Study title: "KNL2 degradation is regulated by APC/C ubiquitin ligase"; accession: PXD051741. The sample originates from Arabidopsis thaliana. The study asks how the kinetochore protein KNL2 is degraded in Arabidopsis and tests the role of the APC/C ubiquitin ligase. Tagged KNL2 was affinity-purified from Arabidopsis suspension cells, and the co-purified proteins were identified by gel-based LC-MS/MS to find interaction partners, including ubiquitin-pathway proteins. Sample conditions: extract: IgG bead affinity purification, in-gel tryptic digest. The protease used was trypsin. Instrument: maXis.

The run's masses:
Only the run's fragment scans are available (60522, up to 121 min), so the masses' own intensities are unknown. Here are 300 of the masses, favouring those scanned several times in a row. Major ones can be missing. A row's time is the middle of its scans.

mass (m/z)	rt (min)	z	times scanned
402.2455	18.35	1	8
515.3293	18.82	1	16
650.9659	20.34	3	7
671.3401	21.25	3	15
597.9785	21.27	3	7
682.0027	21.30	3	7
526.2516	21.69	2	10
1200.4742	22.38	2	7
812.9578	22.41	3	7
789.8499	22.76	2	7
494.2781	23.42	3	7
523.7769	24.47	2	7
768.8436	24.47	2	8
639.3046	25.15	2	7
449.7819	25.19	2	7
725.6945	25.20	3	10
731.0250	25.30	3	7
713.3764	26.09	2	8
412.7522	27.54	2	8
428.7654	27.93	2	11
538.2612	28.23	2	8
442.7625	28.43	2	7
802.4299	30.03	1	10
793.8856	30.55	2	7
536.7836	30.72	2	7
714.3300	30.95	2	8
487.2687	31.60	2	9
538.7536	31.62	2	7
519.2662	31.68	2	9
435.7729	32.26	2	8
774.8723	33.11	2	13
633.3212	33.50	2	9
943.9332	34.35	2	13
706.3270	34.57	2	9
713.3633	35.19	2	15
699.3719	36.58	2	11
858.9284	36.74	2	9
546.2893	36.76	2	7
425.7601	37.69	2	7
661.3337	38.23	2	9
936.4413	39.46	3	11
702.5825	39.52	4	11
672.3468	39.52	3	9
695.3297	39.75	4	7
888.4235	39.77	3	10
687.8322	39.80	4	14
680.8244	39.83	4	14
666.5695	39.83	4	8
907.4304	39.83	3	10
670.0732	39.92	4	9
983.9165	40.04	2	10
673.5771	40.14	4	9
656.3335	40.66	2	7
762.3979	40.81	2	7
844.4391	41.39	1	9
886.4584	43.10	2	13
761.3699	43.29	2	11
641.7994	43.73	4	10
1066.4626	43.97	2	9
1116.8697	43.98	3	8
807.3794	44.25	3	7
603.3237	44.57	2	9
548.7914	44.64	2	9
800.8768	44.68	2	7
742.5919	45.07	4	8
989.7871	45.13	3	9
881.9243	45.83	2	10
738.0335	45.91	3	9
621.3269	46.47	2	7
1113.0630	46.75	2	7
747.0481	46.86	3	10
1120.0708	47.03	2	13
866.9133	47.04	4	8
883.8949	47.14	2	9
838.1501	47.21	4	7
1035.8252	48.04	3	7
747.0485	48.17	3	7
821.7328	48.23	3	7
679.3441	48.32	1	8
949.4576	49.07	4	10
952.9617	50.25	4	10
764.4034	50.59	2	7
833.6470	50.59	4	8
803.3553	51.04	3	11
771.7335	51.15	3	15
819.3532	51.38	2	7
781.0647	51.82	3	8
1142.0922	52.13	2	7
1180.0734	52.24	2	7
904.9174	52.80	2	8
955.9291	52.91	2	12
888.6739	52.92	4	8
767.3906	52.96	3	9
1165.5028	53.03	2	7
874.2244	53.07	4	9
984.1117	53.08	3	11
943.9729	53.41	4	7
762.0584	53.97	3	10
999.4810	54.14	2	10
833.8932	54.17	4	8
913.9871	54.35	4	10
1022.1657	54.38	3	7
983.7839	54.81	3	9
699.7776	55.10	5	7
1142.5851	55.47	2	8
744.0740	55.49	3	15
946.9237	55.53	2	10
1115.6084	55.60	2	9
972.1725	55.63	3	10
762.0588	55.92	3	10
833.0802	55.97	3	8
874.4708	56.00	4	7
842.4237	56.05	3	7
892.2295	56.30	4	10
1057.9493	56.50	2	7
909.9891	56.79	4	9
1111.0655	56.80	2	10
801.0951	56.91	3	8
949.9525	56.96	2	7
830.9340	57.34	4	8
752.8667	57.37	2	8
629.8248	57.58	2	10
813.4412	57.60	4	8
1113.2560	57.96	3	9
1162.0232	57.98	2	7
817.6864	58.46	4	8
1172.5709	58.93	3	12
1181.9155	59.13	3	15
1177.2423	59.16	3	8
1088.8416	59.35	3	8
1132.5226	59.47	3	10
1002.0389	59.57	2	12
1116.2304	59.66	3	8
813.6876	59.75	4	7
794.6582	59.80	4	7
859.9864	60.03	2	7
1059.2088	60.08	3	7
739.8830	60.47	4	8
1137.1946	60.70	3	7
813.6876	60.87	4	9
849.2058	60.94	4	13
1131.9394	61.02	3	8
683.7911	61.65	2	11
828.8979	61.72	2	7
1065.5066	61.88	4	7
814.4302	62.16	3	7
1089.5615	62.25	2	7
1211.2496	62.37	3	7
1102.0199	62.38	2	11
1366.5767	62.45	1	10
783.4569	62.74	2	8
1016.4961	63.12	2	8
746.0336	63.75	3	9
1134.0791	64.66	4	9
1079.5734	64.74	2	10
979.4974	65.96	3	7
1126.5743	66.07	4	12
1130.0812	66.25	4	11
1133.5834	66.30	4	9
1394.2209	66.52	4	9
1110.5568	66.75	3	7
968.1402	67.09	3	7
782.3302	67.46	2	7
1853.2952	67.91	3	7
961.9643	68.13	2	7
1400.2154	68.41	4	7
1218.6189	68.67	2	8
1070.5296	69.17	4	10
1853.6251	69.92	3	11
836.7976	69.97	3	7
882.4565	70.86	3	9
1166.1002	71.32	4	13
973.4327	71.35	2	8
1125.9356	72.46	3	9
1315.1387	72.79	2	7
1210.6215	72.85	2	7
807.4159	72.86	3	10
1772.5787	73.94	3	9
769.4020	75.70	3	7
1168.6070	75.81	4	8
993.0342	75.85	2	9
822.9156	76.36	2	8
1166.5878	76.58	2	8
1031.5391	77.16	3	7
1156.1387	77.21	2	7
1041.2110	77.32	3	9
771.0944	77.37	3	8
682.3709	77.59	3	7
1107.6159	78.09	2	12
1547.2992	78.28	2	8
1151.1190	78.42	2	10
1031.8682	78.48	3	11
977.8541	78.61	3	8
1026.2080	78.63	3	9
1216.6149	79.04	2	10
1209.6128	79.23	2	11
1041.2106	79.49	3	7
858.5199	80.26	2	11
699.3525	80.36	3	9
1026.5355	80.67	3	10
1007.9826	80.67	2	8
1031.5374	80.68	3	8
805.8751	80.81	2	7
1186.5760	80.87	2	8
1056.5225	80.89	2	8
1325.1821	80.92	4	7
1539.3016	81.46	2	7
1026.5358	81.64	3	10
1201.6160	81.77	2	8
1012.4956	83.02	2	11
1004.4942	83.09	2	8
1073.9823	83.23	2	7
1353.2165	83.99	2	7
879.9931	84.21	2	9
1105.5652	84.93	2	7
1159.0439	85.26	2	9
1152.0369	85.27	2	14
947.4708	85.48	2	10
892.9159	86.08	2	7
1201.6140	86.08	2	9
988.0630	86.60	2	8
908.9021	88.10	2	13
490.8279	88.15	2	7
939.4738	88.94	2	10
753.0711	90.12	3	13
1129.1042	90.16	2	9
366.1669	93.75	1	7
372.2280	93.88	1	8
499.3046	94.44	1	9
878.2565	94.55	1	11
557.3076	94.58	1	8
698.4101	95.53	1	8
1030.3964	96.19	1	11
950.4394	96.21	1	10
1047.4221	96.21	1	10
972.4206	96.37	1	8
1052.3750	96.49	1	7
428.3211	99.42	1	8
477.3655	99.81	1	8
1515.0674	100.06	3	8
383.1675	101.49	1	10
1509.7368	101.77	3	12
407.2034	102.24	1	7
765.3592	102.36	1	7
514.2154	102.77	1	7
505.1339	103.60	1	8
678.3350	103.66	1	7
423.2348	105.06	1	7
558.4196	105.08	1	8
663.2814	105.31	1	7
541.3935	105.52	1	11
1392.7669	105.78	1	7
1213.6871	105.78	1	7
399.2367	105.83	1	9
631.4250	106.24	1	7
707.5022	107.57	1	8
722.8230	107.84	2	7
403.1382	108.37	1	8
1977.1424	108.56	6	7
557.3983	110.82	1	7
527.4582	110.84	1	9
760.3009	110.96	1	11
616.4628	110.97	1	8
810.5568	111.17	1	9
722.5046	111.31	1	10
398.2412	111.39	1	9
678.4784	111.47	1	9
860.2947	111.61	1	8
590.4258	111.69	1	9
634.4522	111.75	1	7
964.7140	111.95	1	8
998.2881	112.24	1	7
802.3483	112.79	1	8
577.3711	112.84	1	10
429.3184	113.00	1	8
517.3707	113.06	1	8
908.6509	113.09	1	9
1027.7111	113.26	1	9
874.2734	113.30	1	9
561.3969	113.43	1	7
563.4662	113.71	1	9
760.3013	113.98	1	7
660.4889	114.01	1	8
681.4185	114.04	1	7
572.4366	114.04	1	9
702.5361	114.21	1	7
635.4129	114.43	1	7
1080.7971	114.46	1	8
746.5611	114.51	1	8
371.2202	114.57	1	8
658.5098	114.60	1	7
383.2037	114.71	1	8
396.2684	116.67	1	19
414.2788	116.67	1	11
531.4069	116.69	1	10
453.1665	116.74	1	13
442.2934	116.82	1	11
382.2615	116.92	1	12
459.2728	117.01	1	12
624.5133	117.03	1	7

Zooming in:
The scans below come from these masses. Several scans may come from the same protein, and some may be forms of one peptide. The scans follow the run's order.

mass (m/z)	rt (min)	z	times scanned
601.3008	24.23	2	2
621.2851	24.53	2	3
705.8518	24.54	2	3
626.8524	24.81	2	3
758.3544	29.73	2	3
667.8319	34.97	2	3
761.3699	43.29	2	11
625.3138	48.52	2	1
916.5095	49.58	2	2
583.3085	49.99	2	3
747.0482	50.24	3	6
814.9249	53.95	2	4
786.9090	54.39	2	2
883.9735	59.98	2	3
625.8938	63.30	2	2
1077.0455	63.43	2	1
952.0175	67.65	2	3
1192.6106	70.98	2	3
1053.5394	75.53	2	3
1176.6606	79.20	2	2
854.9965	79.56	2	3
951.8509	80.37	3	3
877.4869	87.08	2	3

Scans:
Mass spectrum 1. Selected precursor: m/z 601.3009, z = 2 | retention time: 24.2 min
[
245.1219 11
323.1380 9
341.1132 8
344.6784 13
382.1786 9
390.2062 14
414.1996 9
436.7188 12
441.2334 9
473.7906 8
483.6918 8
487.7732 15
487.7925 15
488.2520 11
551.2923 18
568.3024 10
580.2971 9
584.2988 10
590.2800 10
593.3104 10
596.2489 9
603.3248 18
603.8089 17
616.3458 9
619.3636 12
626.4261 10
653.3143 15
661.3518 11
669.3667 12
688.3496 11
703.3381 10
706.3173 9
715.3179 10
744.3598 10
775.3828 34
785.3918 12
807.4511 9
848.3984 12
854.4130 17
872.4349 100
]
What each peak is: 344.68 is y5^2+, 436.72 is y7^2+, 551.29 is y4, 688.35 is y5, 775.38 is y6, 872.43 is y7
Sequences that fit:
#1 DTIPSHFQTR [fairly high]

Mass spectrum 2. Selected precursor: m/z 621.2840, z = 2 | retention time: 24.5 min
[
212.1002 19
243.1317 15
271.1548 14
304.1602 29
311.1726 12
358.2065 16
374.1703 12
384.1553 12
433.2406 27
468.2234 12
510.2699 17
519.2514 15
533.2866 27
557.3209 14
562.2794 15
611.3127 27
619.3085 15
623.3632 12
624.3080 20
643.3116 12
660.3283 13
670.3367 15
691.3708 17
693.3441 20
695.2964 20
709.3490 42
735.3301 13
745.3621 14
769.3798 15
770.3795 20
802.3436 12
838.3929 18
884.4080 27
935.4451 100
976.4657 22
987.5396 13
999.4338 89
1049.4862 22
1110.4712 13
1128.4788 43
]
What each peak is: 243.13 is b2, 510.27 is y4, 611.31 is y5, 769.38 is y7, 884.41 is y8, 999.43 is y9, 1110.47 is y10-H2O, 1128.48 is y10
Sequences that fit:
#1 IEDDGTTSTFR [high]

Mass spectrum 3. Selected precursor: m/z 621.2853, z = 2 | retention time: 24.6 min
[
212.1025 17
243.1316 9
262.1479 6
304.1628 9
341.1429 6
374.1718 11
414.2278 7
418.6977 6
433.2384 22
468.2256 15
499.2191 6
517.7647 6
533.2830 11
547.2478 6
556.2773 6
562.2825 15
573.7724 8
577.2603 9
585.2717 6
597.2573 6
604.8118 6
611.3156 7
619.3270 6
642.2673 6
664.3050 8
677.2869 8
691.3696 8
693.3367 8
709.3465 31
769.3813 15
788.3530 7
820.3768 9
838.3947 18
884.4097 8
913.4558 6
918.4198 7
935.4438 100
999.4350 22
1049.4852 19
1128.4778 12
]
The same precursor as scan 2 and at about the same time. Recurring here: scan 2's b2, y5, y7, y8, y9 and y10.
What each peak is: 243.13 is b2, 611.32 is y5, 769.38 is y7, 884.41 is y8, 999.44 is y9, 1128.48 is y10
Sequences that fit:
#1 IEDDGTTSTFR [fairly high]

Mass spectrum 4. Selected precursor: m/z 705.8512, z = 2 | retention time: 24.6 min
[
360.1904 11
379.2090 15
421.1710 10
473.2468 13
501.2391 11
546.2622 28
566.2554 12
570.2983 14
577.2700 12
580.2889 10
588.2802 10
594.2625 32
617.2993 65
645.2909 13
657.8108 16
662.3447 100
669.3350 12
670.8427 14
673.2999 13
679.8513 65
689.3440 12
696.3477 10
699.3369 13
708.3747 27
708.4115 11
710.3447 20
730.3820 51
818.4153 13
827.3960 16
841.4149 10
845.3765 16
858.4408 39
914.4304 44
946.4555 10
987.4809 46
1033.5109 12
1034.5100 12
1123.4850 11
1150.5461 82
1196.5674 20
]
What each peak is: 360.19 is b3-H2O, 818.42 is y7, 946.46 is y8, 1033.51 is y9, 1034.51 is y9 isotope, 1196.57 is y10
Sequences that fit:
#1 LTYSQNYHLSGK [fairly high]

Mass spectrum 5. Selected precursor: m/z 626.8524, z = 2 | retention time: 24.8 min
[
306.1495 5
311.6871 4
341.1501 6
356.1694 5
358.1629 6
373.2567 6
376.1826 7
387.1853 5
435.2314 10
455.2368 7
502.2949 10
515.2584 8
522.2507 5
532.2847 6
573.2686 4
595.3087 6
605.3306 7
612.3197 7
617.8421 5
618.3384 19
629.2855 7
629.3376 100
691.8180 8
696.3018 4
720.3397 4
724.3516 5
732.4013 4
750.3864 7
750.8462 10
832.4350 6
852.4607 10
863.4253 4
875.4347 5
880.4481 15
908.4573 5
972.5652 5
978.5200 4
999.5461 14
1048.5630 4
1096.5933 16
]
What each peak is: 311.69 is b6^2+, 358.16 is int EEV, 373.26 is y3, 502.29 is y4, 595.31 is int PPGLTE, 605.33 is b6-NH3, 617.84 is precursor-H2O^2+, 618.34 is precursor-NH3^2+, 732.40 is y6, 852.46 is a8, 863.43 is b8-NH3, 880.45 is b8, 999.55 is y9, 1096.59 is y10
Sequences that fit:
#1 RPPGLTEEVVR [high]

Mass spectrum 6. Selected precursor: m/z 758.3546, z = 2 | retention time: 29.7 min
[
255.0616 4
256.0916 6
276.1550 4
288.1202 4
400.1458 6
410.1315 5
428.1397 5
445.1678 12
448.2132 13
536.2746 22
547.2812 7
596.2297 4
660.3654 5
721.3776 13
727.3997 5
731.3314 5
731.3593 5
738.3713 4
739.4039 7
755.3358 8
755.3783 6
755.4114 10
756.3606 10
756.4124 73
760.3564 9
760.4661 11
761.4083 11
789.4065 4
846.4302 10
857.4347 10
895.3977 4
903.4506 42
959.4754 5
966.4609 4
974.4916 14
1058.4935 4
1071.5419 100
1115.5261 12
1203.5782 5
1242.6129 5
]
What each peak is: 256.09 is b3-H2O, 428.14 is b5-NH3, 445.17 is b5, 448.21 is y4, 536.27 is y11^2+, 547.28 is y5, 596.23 is b7-NH3, 660.37 is y6, 789.41 is y7, 846.43 is y8, 903.45 is y9, 974.49 is y10, 1071.54 is y11, 1242.61 is y13
Sequences that fit:
#1 DSAGNPAGGELVSADR [high]

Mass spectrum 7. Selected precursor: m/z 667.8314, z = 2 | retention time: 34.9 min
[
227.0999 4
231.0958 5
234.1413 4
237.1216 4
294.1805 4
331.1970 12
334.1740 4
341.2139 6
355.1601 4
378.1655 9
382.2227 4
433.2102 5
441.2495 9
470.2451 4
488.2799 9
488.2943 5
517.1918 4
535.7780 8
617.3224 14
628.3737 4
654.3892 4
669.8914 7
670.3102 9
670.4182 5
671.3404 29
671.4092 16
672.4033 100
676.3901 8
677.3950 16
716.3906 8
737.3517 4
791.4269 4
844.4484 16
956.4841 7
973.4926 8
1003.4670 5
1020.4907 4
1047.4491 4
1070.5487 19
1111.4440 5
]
What each peak is: 237.12 is a2, 334.17 is a3, 355.16 is int PEQ, 488.28 is y4, 535.78 is y9^2+, 617.32 is y5, 716.39 is y6, 844.45 is y7, 973.49 is y8, 1070.55 is y9
Sequences that fit:
#1 YTPEQVEALER [high]

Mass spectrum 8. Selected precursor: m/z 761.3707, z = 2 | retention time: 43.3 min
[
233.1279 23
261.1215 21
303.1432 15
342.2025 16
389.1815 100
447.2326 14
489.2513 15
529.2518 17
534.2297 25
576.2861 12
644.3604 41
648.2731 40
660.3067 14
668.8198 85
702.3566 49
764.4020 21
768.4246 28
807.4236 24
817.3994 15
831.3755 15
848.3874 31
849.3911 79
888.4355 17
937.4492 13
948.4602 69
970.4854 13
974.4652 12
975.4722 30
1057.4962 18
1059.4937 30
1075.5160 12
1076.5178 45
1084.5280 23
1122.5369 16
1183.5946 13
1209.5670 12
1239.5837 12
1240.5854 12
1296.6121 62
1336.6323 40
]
What each peak is: -
Sequences that fit: unknown

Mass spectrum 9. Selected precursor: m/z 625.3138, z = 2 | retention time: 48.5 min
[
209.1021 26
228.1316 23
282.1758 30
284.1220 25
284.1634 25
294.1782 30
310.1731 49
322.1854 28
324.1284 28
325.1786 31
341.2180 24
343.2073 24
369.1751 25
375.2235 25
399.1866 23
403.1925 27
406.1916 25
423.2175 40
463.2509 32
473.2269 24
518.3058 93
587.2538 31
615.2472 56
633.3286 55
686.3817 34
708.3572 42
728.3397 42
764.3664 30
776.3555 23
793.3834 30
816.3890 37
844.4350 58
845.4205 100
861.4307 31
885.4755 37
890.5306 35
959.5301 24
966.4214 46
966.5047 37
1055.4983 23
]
What each peak is: 294.18 is y2, 324.13 is b3, 776.36 is b7-NH3, 793.38 is b7
Sequences that fit:
#1 DAHNLLEYFK [fairly high]

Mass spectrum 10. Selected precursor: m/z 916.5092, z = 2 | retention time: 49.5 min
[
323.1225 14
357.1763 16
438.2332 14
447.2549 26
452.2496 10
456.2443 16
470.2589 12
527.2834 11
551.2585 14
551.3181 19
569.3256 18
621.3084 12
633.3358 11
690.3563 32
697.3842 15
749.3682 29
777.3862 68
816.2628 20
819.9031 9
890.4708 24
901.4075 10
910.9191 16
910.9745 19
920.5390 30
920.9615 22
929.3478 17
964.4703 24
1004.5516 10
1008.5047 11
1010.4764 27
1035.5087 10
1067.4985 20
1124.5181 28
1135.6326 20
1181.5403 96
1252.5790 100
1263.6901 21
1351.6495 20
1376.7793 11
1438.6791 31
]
What each peak is: 357.18 is b3, 438.23 is b4-H2O, 456.24 is b4, 551.32 is b5-H2O, 569.33 is b5, 697.38 is b6, 920.54 is y8, 1135.63 is y10, 1263.69 is y11, 1376.78 is y12
Sequences that fit:
#1 VEQVLQSQPSLIISYK [fairly high]

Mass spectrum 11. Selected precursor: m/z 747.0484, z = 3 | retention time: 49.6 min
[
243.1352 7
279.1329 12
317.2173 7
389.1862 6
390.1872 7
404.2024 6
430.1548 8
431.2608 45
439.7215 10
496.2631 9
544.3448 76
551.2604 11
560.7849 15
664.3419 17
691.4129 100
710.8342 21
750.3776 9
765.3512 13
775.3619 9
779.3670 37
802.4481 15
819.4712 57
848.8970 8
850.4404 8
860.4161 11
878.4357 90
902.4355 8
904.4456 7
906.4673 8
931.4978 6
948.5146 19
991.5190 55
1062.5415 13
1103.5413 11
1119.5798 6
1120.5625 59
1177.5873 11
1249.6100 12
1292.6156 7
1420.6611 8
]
What each peak is: 710.83 is b14^2+, 802.45 is y7-NH3, 819.47 is y7, 948.51 is y18^2+, 1062.54 is y10, 1177.59 is b11, 1292.62 is b12, 1420.66 is b14
Sequences that fit:
#1 DVEHNAADVIIDAGGTWKVTK [low]

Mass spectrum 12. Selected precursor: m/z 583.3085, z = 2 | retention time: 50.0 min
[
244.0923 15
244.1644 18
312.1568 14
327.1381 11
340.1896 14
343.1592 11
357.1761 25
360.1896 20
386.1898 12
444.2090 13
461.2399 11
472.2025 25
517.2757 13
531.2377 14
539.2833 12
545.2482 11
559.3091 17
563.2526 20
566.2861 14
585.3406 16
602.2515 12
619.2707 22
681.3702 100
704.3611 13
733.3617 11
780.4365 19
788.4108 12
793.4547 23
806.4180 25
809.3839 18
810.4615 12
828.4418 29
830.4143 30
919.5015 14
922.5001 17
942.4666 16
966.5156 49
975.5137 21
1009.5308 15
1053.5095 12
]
What each peak is: 360.19 is int PVY, 386.19 is b3, 539.28 is y8-NH3^2+, 681.37 is b6, 780.44 is y6, 966.52 is y7
Sequences that fit:
#1 AQWVPVYFR [fairly high]

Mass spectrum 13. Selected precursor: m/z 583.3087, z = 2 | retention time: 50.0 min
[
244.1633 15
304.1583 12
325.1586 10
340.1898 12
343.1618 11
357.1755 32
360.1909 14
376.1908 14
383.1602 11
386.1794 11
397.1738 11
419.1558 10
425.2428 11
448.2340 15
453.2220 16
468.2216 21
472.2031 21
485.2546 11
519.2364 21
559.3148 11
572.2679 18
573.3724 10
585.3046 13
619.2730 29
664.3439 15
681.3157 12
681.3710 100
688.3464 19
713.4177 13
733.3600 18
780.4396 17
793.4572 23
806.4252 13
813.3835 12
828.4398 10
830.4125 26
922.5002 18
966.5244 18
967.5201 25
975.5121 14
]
The same precursor as scan 12 and at about the same time. Recurring here: that scan's b3, b6, y6 and y7.
What each peak is: 360.19 is int PVY, 386.18 is b3, 468.22 is b4-NH3, 485.25 is b4, 664.34 is b6-NH3, 681.37 is b6, 780.44 is y6, 966.52 is y7
Sequences that fit:
#1 AQWVPVYFR [high]

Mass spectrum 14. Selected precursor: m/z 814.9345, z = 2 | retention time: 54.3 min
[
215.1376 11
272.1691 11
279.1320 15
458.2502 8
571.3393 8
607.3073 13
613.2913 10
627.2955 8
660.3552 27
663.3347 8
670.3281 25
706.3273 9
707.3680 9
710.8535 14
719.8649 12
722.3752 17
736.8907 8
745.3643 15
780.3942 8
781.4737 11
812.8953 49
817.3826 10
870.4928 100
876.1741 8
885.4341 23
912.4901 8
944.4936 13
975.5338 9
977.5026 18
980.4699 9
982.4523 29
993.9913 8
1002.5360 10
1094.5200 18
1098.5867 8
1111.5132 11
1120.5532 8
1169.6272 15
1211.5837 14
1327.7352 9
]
What each peak is: 272.17 is y2, 458.25 is y3, 571.34 is y4, 781.47 is y6, 1098.59 is y9, 1169.63 is y10
Sequences that fit:
#1 TSLSAADTTPLLWPR [fairly high]

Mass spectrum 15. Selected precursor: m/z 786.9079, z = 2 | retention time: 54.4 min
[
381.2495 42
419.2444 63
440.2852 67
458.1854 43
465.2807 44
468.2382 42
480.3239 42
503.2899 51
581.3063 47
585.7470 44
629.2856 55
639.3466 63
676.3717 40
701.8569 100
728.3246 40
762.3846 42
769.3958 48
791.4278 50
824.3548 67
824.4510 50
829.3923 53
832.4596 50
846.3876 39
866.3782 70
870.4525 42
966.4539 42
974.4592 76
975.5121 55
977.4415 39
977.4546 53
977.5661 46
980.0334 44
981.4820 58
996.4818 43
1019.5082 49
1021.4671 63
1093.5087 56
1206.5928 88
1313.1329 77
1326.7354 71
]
What each peak is: 419.24 is y3, 480.32 is b5, 701.86 is y13^2+, 866.38 is y7, 1093.51 is y10, 1206.59 is y11
Sequences that fit:
#1 AVPVLAGVC[+57.0215]ATDPFR [fairly high]

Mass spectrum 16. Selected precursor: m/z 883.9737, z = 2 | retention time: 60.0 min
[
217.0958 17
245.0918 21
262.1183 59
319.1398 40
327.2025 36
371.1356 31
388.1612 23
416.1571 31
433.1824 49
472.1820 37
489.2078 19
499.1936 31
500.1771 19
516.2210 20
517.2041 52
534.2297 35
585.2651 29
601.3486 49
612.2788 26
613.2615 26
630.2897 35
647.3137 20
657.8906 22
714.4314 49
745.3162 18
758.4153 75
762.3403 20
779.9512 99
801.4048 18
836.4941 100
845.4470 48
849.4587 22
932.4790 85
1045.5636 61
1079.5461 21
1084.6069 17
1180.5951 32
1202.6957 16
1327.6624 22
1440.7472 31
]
What each peak is: 327.20 is b3, 849.46 is y8, 1079.55 is y10, 1180.60 is y11, 1327.66 is y12, 1440.75 is y13
Sequences that fit:
#1 NLVLFTETGQFGTLAR [fairly high]

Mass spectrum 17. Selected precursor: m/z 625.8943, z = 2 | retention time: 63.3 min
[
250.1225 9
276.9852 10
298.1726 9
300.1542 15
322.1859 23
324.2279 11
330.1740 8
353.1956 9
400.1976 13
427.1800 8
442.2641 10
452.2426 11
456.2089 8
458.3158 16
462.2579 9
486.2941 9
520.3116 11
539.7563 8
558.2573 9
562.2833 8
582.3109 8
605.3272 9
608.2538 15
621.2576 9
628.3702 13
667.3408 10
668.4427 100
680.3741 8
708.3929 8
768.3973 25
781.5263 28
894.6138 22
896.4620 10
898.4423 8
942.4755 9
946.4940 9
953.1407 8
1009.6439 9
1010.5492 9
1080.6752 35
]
What each peak is: 300.15 is int ADL, 324.23 is int LLP, 452.24 is b5-H2O, 458.32 is y4, 668.44 is y6, 781.53 is y7, 894.61 is y8, 1009.64 is y9, 1080.68 is y10
Sequences that fit:
#1 AVADLLPILVAR [high]

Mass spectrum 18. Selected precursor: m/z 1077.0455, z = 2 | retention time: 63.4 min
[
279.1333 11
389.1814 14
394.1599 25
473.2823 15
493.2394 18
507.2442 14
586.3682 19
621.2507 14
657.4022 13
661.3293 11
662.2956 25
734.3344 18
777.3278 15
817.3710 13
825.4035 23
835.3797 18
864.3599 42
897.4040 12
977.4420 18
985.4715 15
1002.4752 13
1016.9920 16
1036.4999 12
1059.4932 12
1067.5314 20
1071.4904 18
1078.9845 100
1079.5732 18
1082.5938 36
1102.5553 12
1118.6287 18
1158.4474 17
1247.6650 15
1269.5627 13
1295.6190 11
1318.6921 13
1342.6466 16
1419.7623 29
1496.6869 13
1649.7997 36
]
What each peak is: 473.28 is y4, 586.37 is y5, 621.25 is b6, 657.40 is y6, 734.33 is b7, 817.37 is b8-H2O, 835.38 is b8, 1118.63 is y10, 1247.67 is y11, 1269.56 is b12, 1419.76 is y13, 1496.69 is b14
Sequences that fit:
#1 YAEEGAITAEAYNIALGQLR [fairly high]

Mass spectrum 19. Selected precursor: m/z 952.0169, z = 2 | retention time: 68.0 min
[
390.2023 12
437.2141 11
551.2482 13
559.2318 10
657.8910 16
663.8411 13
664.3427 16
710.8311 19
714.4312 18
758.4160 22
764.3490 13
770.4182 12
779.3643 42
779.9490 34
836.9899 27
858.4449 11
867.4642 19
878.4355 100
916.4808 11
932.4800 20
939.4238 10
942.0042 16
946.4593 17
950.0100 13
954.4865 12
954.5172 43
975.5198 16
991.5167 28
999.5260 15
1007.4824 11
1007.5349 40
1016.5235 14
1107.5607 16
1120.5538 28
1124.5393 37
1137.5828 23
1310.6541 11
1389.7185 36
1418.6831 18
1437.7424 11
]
What each peak is: 858.44 is y17-NH3^2+, 932.48 is y9-CH4SO, 1124.54 is y11, 1310.65 is y13
Sequences that fit:
#1 GIPLVLSVGALDM[+15.9949]VNFGGK [low]

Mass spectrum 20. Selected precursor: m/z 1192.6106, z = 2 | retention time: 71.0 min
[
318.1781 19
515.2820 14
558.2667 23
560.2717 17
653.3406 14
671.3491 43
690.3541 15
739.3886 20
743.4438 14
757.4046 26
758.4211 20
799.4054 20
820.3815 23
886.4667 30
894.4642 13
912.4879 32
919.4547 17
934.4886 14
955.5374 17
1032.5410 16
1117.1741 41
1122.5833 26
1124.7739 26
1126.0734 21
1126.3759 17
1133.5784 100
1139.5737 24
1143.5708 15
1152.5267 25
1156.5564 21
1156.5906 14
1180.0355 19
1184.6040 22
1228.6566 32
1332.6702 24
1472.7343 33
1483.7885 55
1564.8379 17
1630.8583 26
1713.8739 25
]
What each peak is: 558.27 is b6, 653.34 is b7-H2O, 671.35 is b7, 799.41 is b8, 820.38 is y7, 912.49 is b9, 919.45 is y8, 1032.54 is y9, 1156.56 is b11, 1228.66 is y11, 1472.73 is y13, 1564.84 is b15, 1713.87 is y15
Sequences that fit:
#1 AAGATWIQLDEPVLVMDLEGQK [fairly high]

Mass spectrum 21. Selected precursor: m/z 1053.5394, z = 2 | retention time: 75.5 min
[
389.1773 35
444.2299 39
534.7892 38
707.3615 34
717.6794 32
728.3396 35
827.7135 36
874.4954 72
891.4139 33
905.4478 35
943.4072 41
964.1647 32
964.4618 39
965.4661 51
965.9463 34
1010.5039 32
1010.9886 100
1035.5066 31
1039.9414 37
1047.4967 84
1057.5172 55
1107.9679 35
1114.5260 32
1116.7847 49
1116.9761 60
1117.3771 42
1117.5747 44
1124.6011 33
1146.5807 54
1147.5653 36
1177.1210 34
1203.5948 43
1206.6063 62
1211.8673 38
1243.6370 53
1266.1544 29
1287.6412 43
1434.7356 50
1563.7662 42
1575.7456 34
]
What each peak is: 874.50 is y8, 964.46 is b8-H2O, 965.47 is b8-NH3, 1124.60 is y10, 1287.64 is y11, 1434.74 is y12, 1563.77 is y13
Sequences that fit:
#1 LTNTLEFYSYTISDLLGR [fairly high]

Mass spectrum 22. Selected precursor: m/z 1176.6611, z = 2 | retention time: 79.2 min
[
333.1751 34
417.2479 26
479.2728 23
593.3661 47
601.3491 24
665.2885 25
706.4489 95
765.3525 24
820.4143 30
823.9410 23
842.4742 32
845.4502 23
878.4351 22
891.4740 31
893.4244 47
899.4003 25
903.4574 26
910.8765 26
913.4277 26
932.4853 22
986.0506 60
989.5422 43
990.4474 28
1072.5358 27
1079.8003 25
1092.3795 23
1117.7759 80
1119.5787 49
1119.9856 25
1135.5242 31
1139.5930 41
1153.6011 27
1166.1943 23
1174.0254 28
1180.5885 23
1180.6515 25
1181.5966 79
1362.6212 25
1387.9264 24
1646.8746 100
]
What each peak is: 417.25 is y3, 593.37 is b5, 706.45 is b6, 823.94 is y15^2+, 842.47 is y7, 989.54 is y8, 1646.87 is y15
Sequences that fit:
#1 [+42.0106]-LNLPILPTTTIGSFPQTVELR [very low]

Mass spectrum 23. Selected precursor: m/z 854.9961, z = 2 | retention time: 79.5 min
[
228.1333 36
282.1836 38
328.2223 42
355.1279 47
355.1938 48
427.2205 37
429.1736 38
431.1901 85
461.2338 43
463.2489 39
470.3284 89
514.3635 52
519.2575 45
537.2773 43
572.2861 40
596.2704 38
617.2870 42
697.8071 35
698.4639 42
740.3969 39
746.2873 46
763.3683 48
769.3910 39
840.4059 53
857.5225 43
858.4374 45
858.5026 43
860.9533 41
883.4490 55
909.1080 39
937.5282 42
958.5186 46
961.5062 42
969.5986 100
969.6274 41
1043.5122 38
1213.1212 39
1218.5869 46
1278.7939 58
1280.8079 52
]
What each peak is: 431.19 is b4, 470.33 is y4, 740.40 is b7, 969.60 is y9, 1278.79 is y12
Sequences that fit:
#1 PAFDPVLSALLDPIIK [very low]

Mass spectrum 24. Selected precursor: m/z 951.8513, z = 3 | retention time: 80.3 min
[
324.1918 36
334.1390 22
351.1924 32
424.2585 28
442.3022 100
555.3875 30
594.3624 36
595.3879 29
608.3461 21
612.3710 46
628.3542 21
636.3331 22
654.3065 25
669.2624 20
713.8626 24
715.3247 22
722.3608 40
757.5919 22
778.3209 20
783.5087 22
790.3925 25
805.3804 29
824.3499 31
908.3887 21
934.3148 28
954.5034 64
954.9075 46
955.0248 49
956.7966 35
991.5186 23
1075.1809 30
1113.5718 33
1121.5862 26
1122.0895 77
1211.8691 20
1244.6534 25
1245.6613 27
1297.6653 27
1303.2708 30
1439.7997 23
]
What each peak is: 334.14 is int FAD, 442.30 is y4, 555.39 is y5, 594.36 is b7-H2O, 612.37 is b7, 783.51 is y7, 1121.59 is y21^2+, 1244.65 is y11, 1245.66 is y11 isotope, 1439.80 is y13-NH3
Sequences that fit:
#1 GSLAGLLPFADANAVVLEM[+15.9949]ANEVLPVVK [low]

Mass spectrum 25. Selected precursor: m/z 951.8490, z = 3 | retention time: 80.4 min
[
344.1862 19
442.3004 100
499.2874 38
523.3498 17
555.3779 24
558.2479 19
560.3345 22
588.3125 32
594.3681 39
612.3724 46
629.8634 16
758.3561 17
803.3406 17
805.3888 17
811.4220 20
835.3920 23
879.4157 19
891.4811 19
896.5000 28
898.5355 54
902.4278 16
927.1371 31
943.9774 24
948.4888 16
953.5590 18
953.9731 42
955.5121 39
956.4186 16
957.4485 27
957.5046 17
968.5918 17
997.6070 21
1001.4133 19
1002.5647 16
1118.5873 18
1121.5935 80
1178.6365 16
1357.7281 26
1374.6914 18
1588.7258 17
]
What each peak is: 442.30 is y4, 499.29 is b6, 555.38 is y5, 594.37 is b7-H2O, 612.37 is b7, 955.51 is y18-NH3^2+, 968.59 is y9, 1121.59 is y21^2+, 1357.73 is y12
Sequences that fit:
#1 GSLAGLLPFADANAVVLEM[+15.9949]ANEVLPVVK [low]

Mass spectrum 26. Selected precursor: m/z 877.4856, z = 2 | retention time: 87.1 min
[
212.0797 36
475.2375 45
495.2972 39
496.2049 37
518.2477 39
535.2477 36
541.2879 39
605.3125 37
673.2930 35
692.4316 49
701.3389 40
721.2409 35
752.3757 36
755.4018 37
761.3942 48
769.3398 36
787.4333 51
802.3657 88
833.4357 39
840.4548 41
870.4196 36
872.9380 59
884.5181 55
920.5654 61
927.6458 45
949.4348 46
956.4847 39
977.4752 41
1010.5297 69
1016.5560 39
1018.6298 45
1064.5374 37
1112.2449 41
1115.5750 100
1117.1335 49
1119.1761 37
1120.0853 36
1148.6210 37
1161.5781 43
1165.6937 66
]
What each peak is: 518.25 is b5, 692.43 is y6, 1018.63 is y9, 1165.69 is y10
Sequences that fit:
#1 TLSSEAFVNLLTAIFK [fairly high]

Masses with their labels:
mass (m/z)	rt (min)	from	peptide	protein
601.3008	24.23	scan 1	DTIPSHFQTR	AT5G66420 protein (Q9FJZ7)
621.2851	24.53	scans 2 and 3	IEDDGTTSTFR	FRS3
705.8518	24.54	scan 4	LTYSQNYHLSGK	CPSF100
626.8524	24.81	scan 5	RPPGLTEEVVR	RH28
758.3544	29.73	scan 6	DSAGNPAGGELVSADR	RH28
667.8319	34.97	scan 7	YTPEQVEALER	ATHB-14 (or a close relative)
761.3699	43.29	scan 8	no label	-
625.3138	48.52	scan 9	DAHNLLEYFK	FRS3
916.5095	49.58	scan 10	VEQVLQSQPSLIISYK	COG6
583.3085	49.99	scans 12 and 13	AQWVPVYFR	FRS3
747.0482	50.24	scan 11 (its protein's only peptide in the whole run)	DVEHNAADVIIDAGGTWKVTK (uncertain)	PIAL2, if the peptide is right (rests on one peptide)
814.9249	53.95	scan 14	TSLSAADTTPLLWPR	FRS3
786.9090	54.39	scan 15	AVPVLAGVC[+57.0215]ATDPFR	AT5G66420 protein (Q9FJZ7)
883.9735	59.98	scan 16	NLVLFTETGQFGTLAR	CPSF100
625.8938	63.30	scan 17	AVADLLPILVAR	VPS54
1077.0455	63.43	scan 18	YAEEGAITAEAYNIALGQLR	FRS3
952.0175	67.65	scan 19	GIPLVLSVGALDM[+15.9949]VNFGGK (uncertain)	AT5G66420 protein (Q9FJZ7), if the peptide is right
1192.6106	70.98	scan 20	AAGATWIQLDEPVLVMDLEGQK	MS1
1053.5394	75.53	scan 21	LTNTLEFYSYTISDLLGR	COG6
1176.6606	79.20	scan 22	[+42.0106]-LNLPILPTTTIGSFPQTVELR (only a guess)	MS1 (or a close relative), if the peptide is right
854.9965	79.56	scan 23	PAFDPVLSALLDPIIK (only a guess)	COG6, if the peptide is right
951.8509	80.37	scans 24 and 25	GSLAGLLPFADANAVVLEM[+15.9949]ANEVLPVVK (uncertain)	AT5G66420 protein (Q9FJZ7), if the peptide is right
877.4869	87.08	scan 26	TLSSEAFVNLLTAIFK	VPS54

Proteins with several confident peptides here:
- Scans 1 and 15: 2 peptides of AT5G66420 protein (At5g66420, Q9FJZ7). These scans cover residues 316-325 and 563-577 of its 754 residues. Scans 19, 24 and 25 may belong here too.
- Scans 2, 3, 9, 12, 13, 14 and 18: 5 peptides of Protein FAR1-RELATED SEQUENCE 3 (FRS3, Q9ZVC9). These scans cover residues 196-205, 399-407, 504-514, 610-629 and 661-675 of its 851 residues.
- Scans 4 and 16: 2 peptides of Cleavage and polyadenylation specificity factor subunit 2 (CPSF100, Q9LKF9). These scans cover residues 129-140 and 349-364 of its 739 residues.
- Scans 5 and 6: 2 peptides of DEAD-box ATP-dependent RNA helicase 28 (RH28, Q9ZRZ8). These scans cover residues 380-390 and 616-631 of its 789 residues.
- Scans 10 and 21: 2 peptides of Conserved oligomeric Golgi complex subunit 6 (COG6, Q6NMI3). These scans cover residues 349-382 of its 680 residues. Scan 23 may belong here too.
- Scans 17 and 26: 2 peptides of Vacuolar protein sorting-associated protein 54, chloroplastic (VPS54, F4JT76). These scans cover residues 416-427 and 454-469 of its 1034 residues.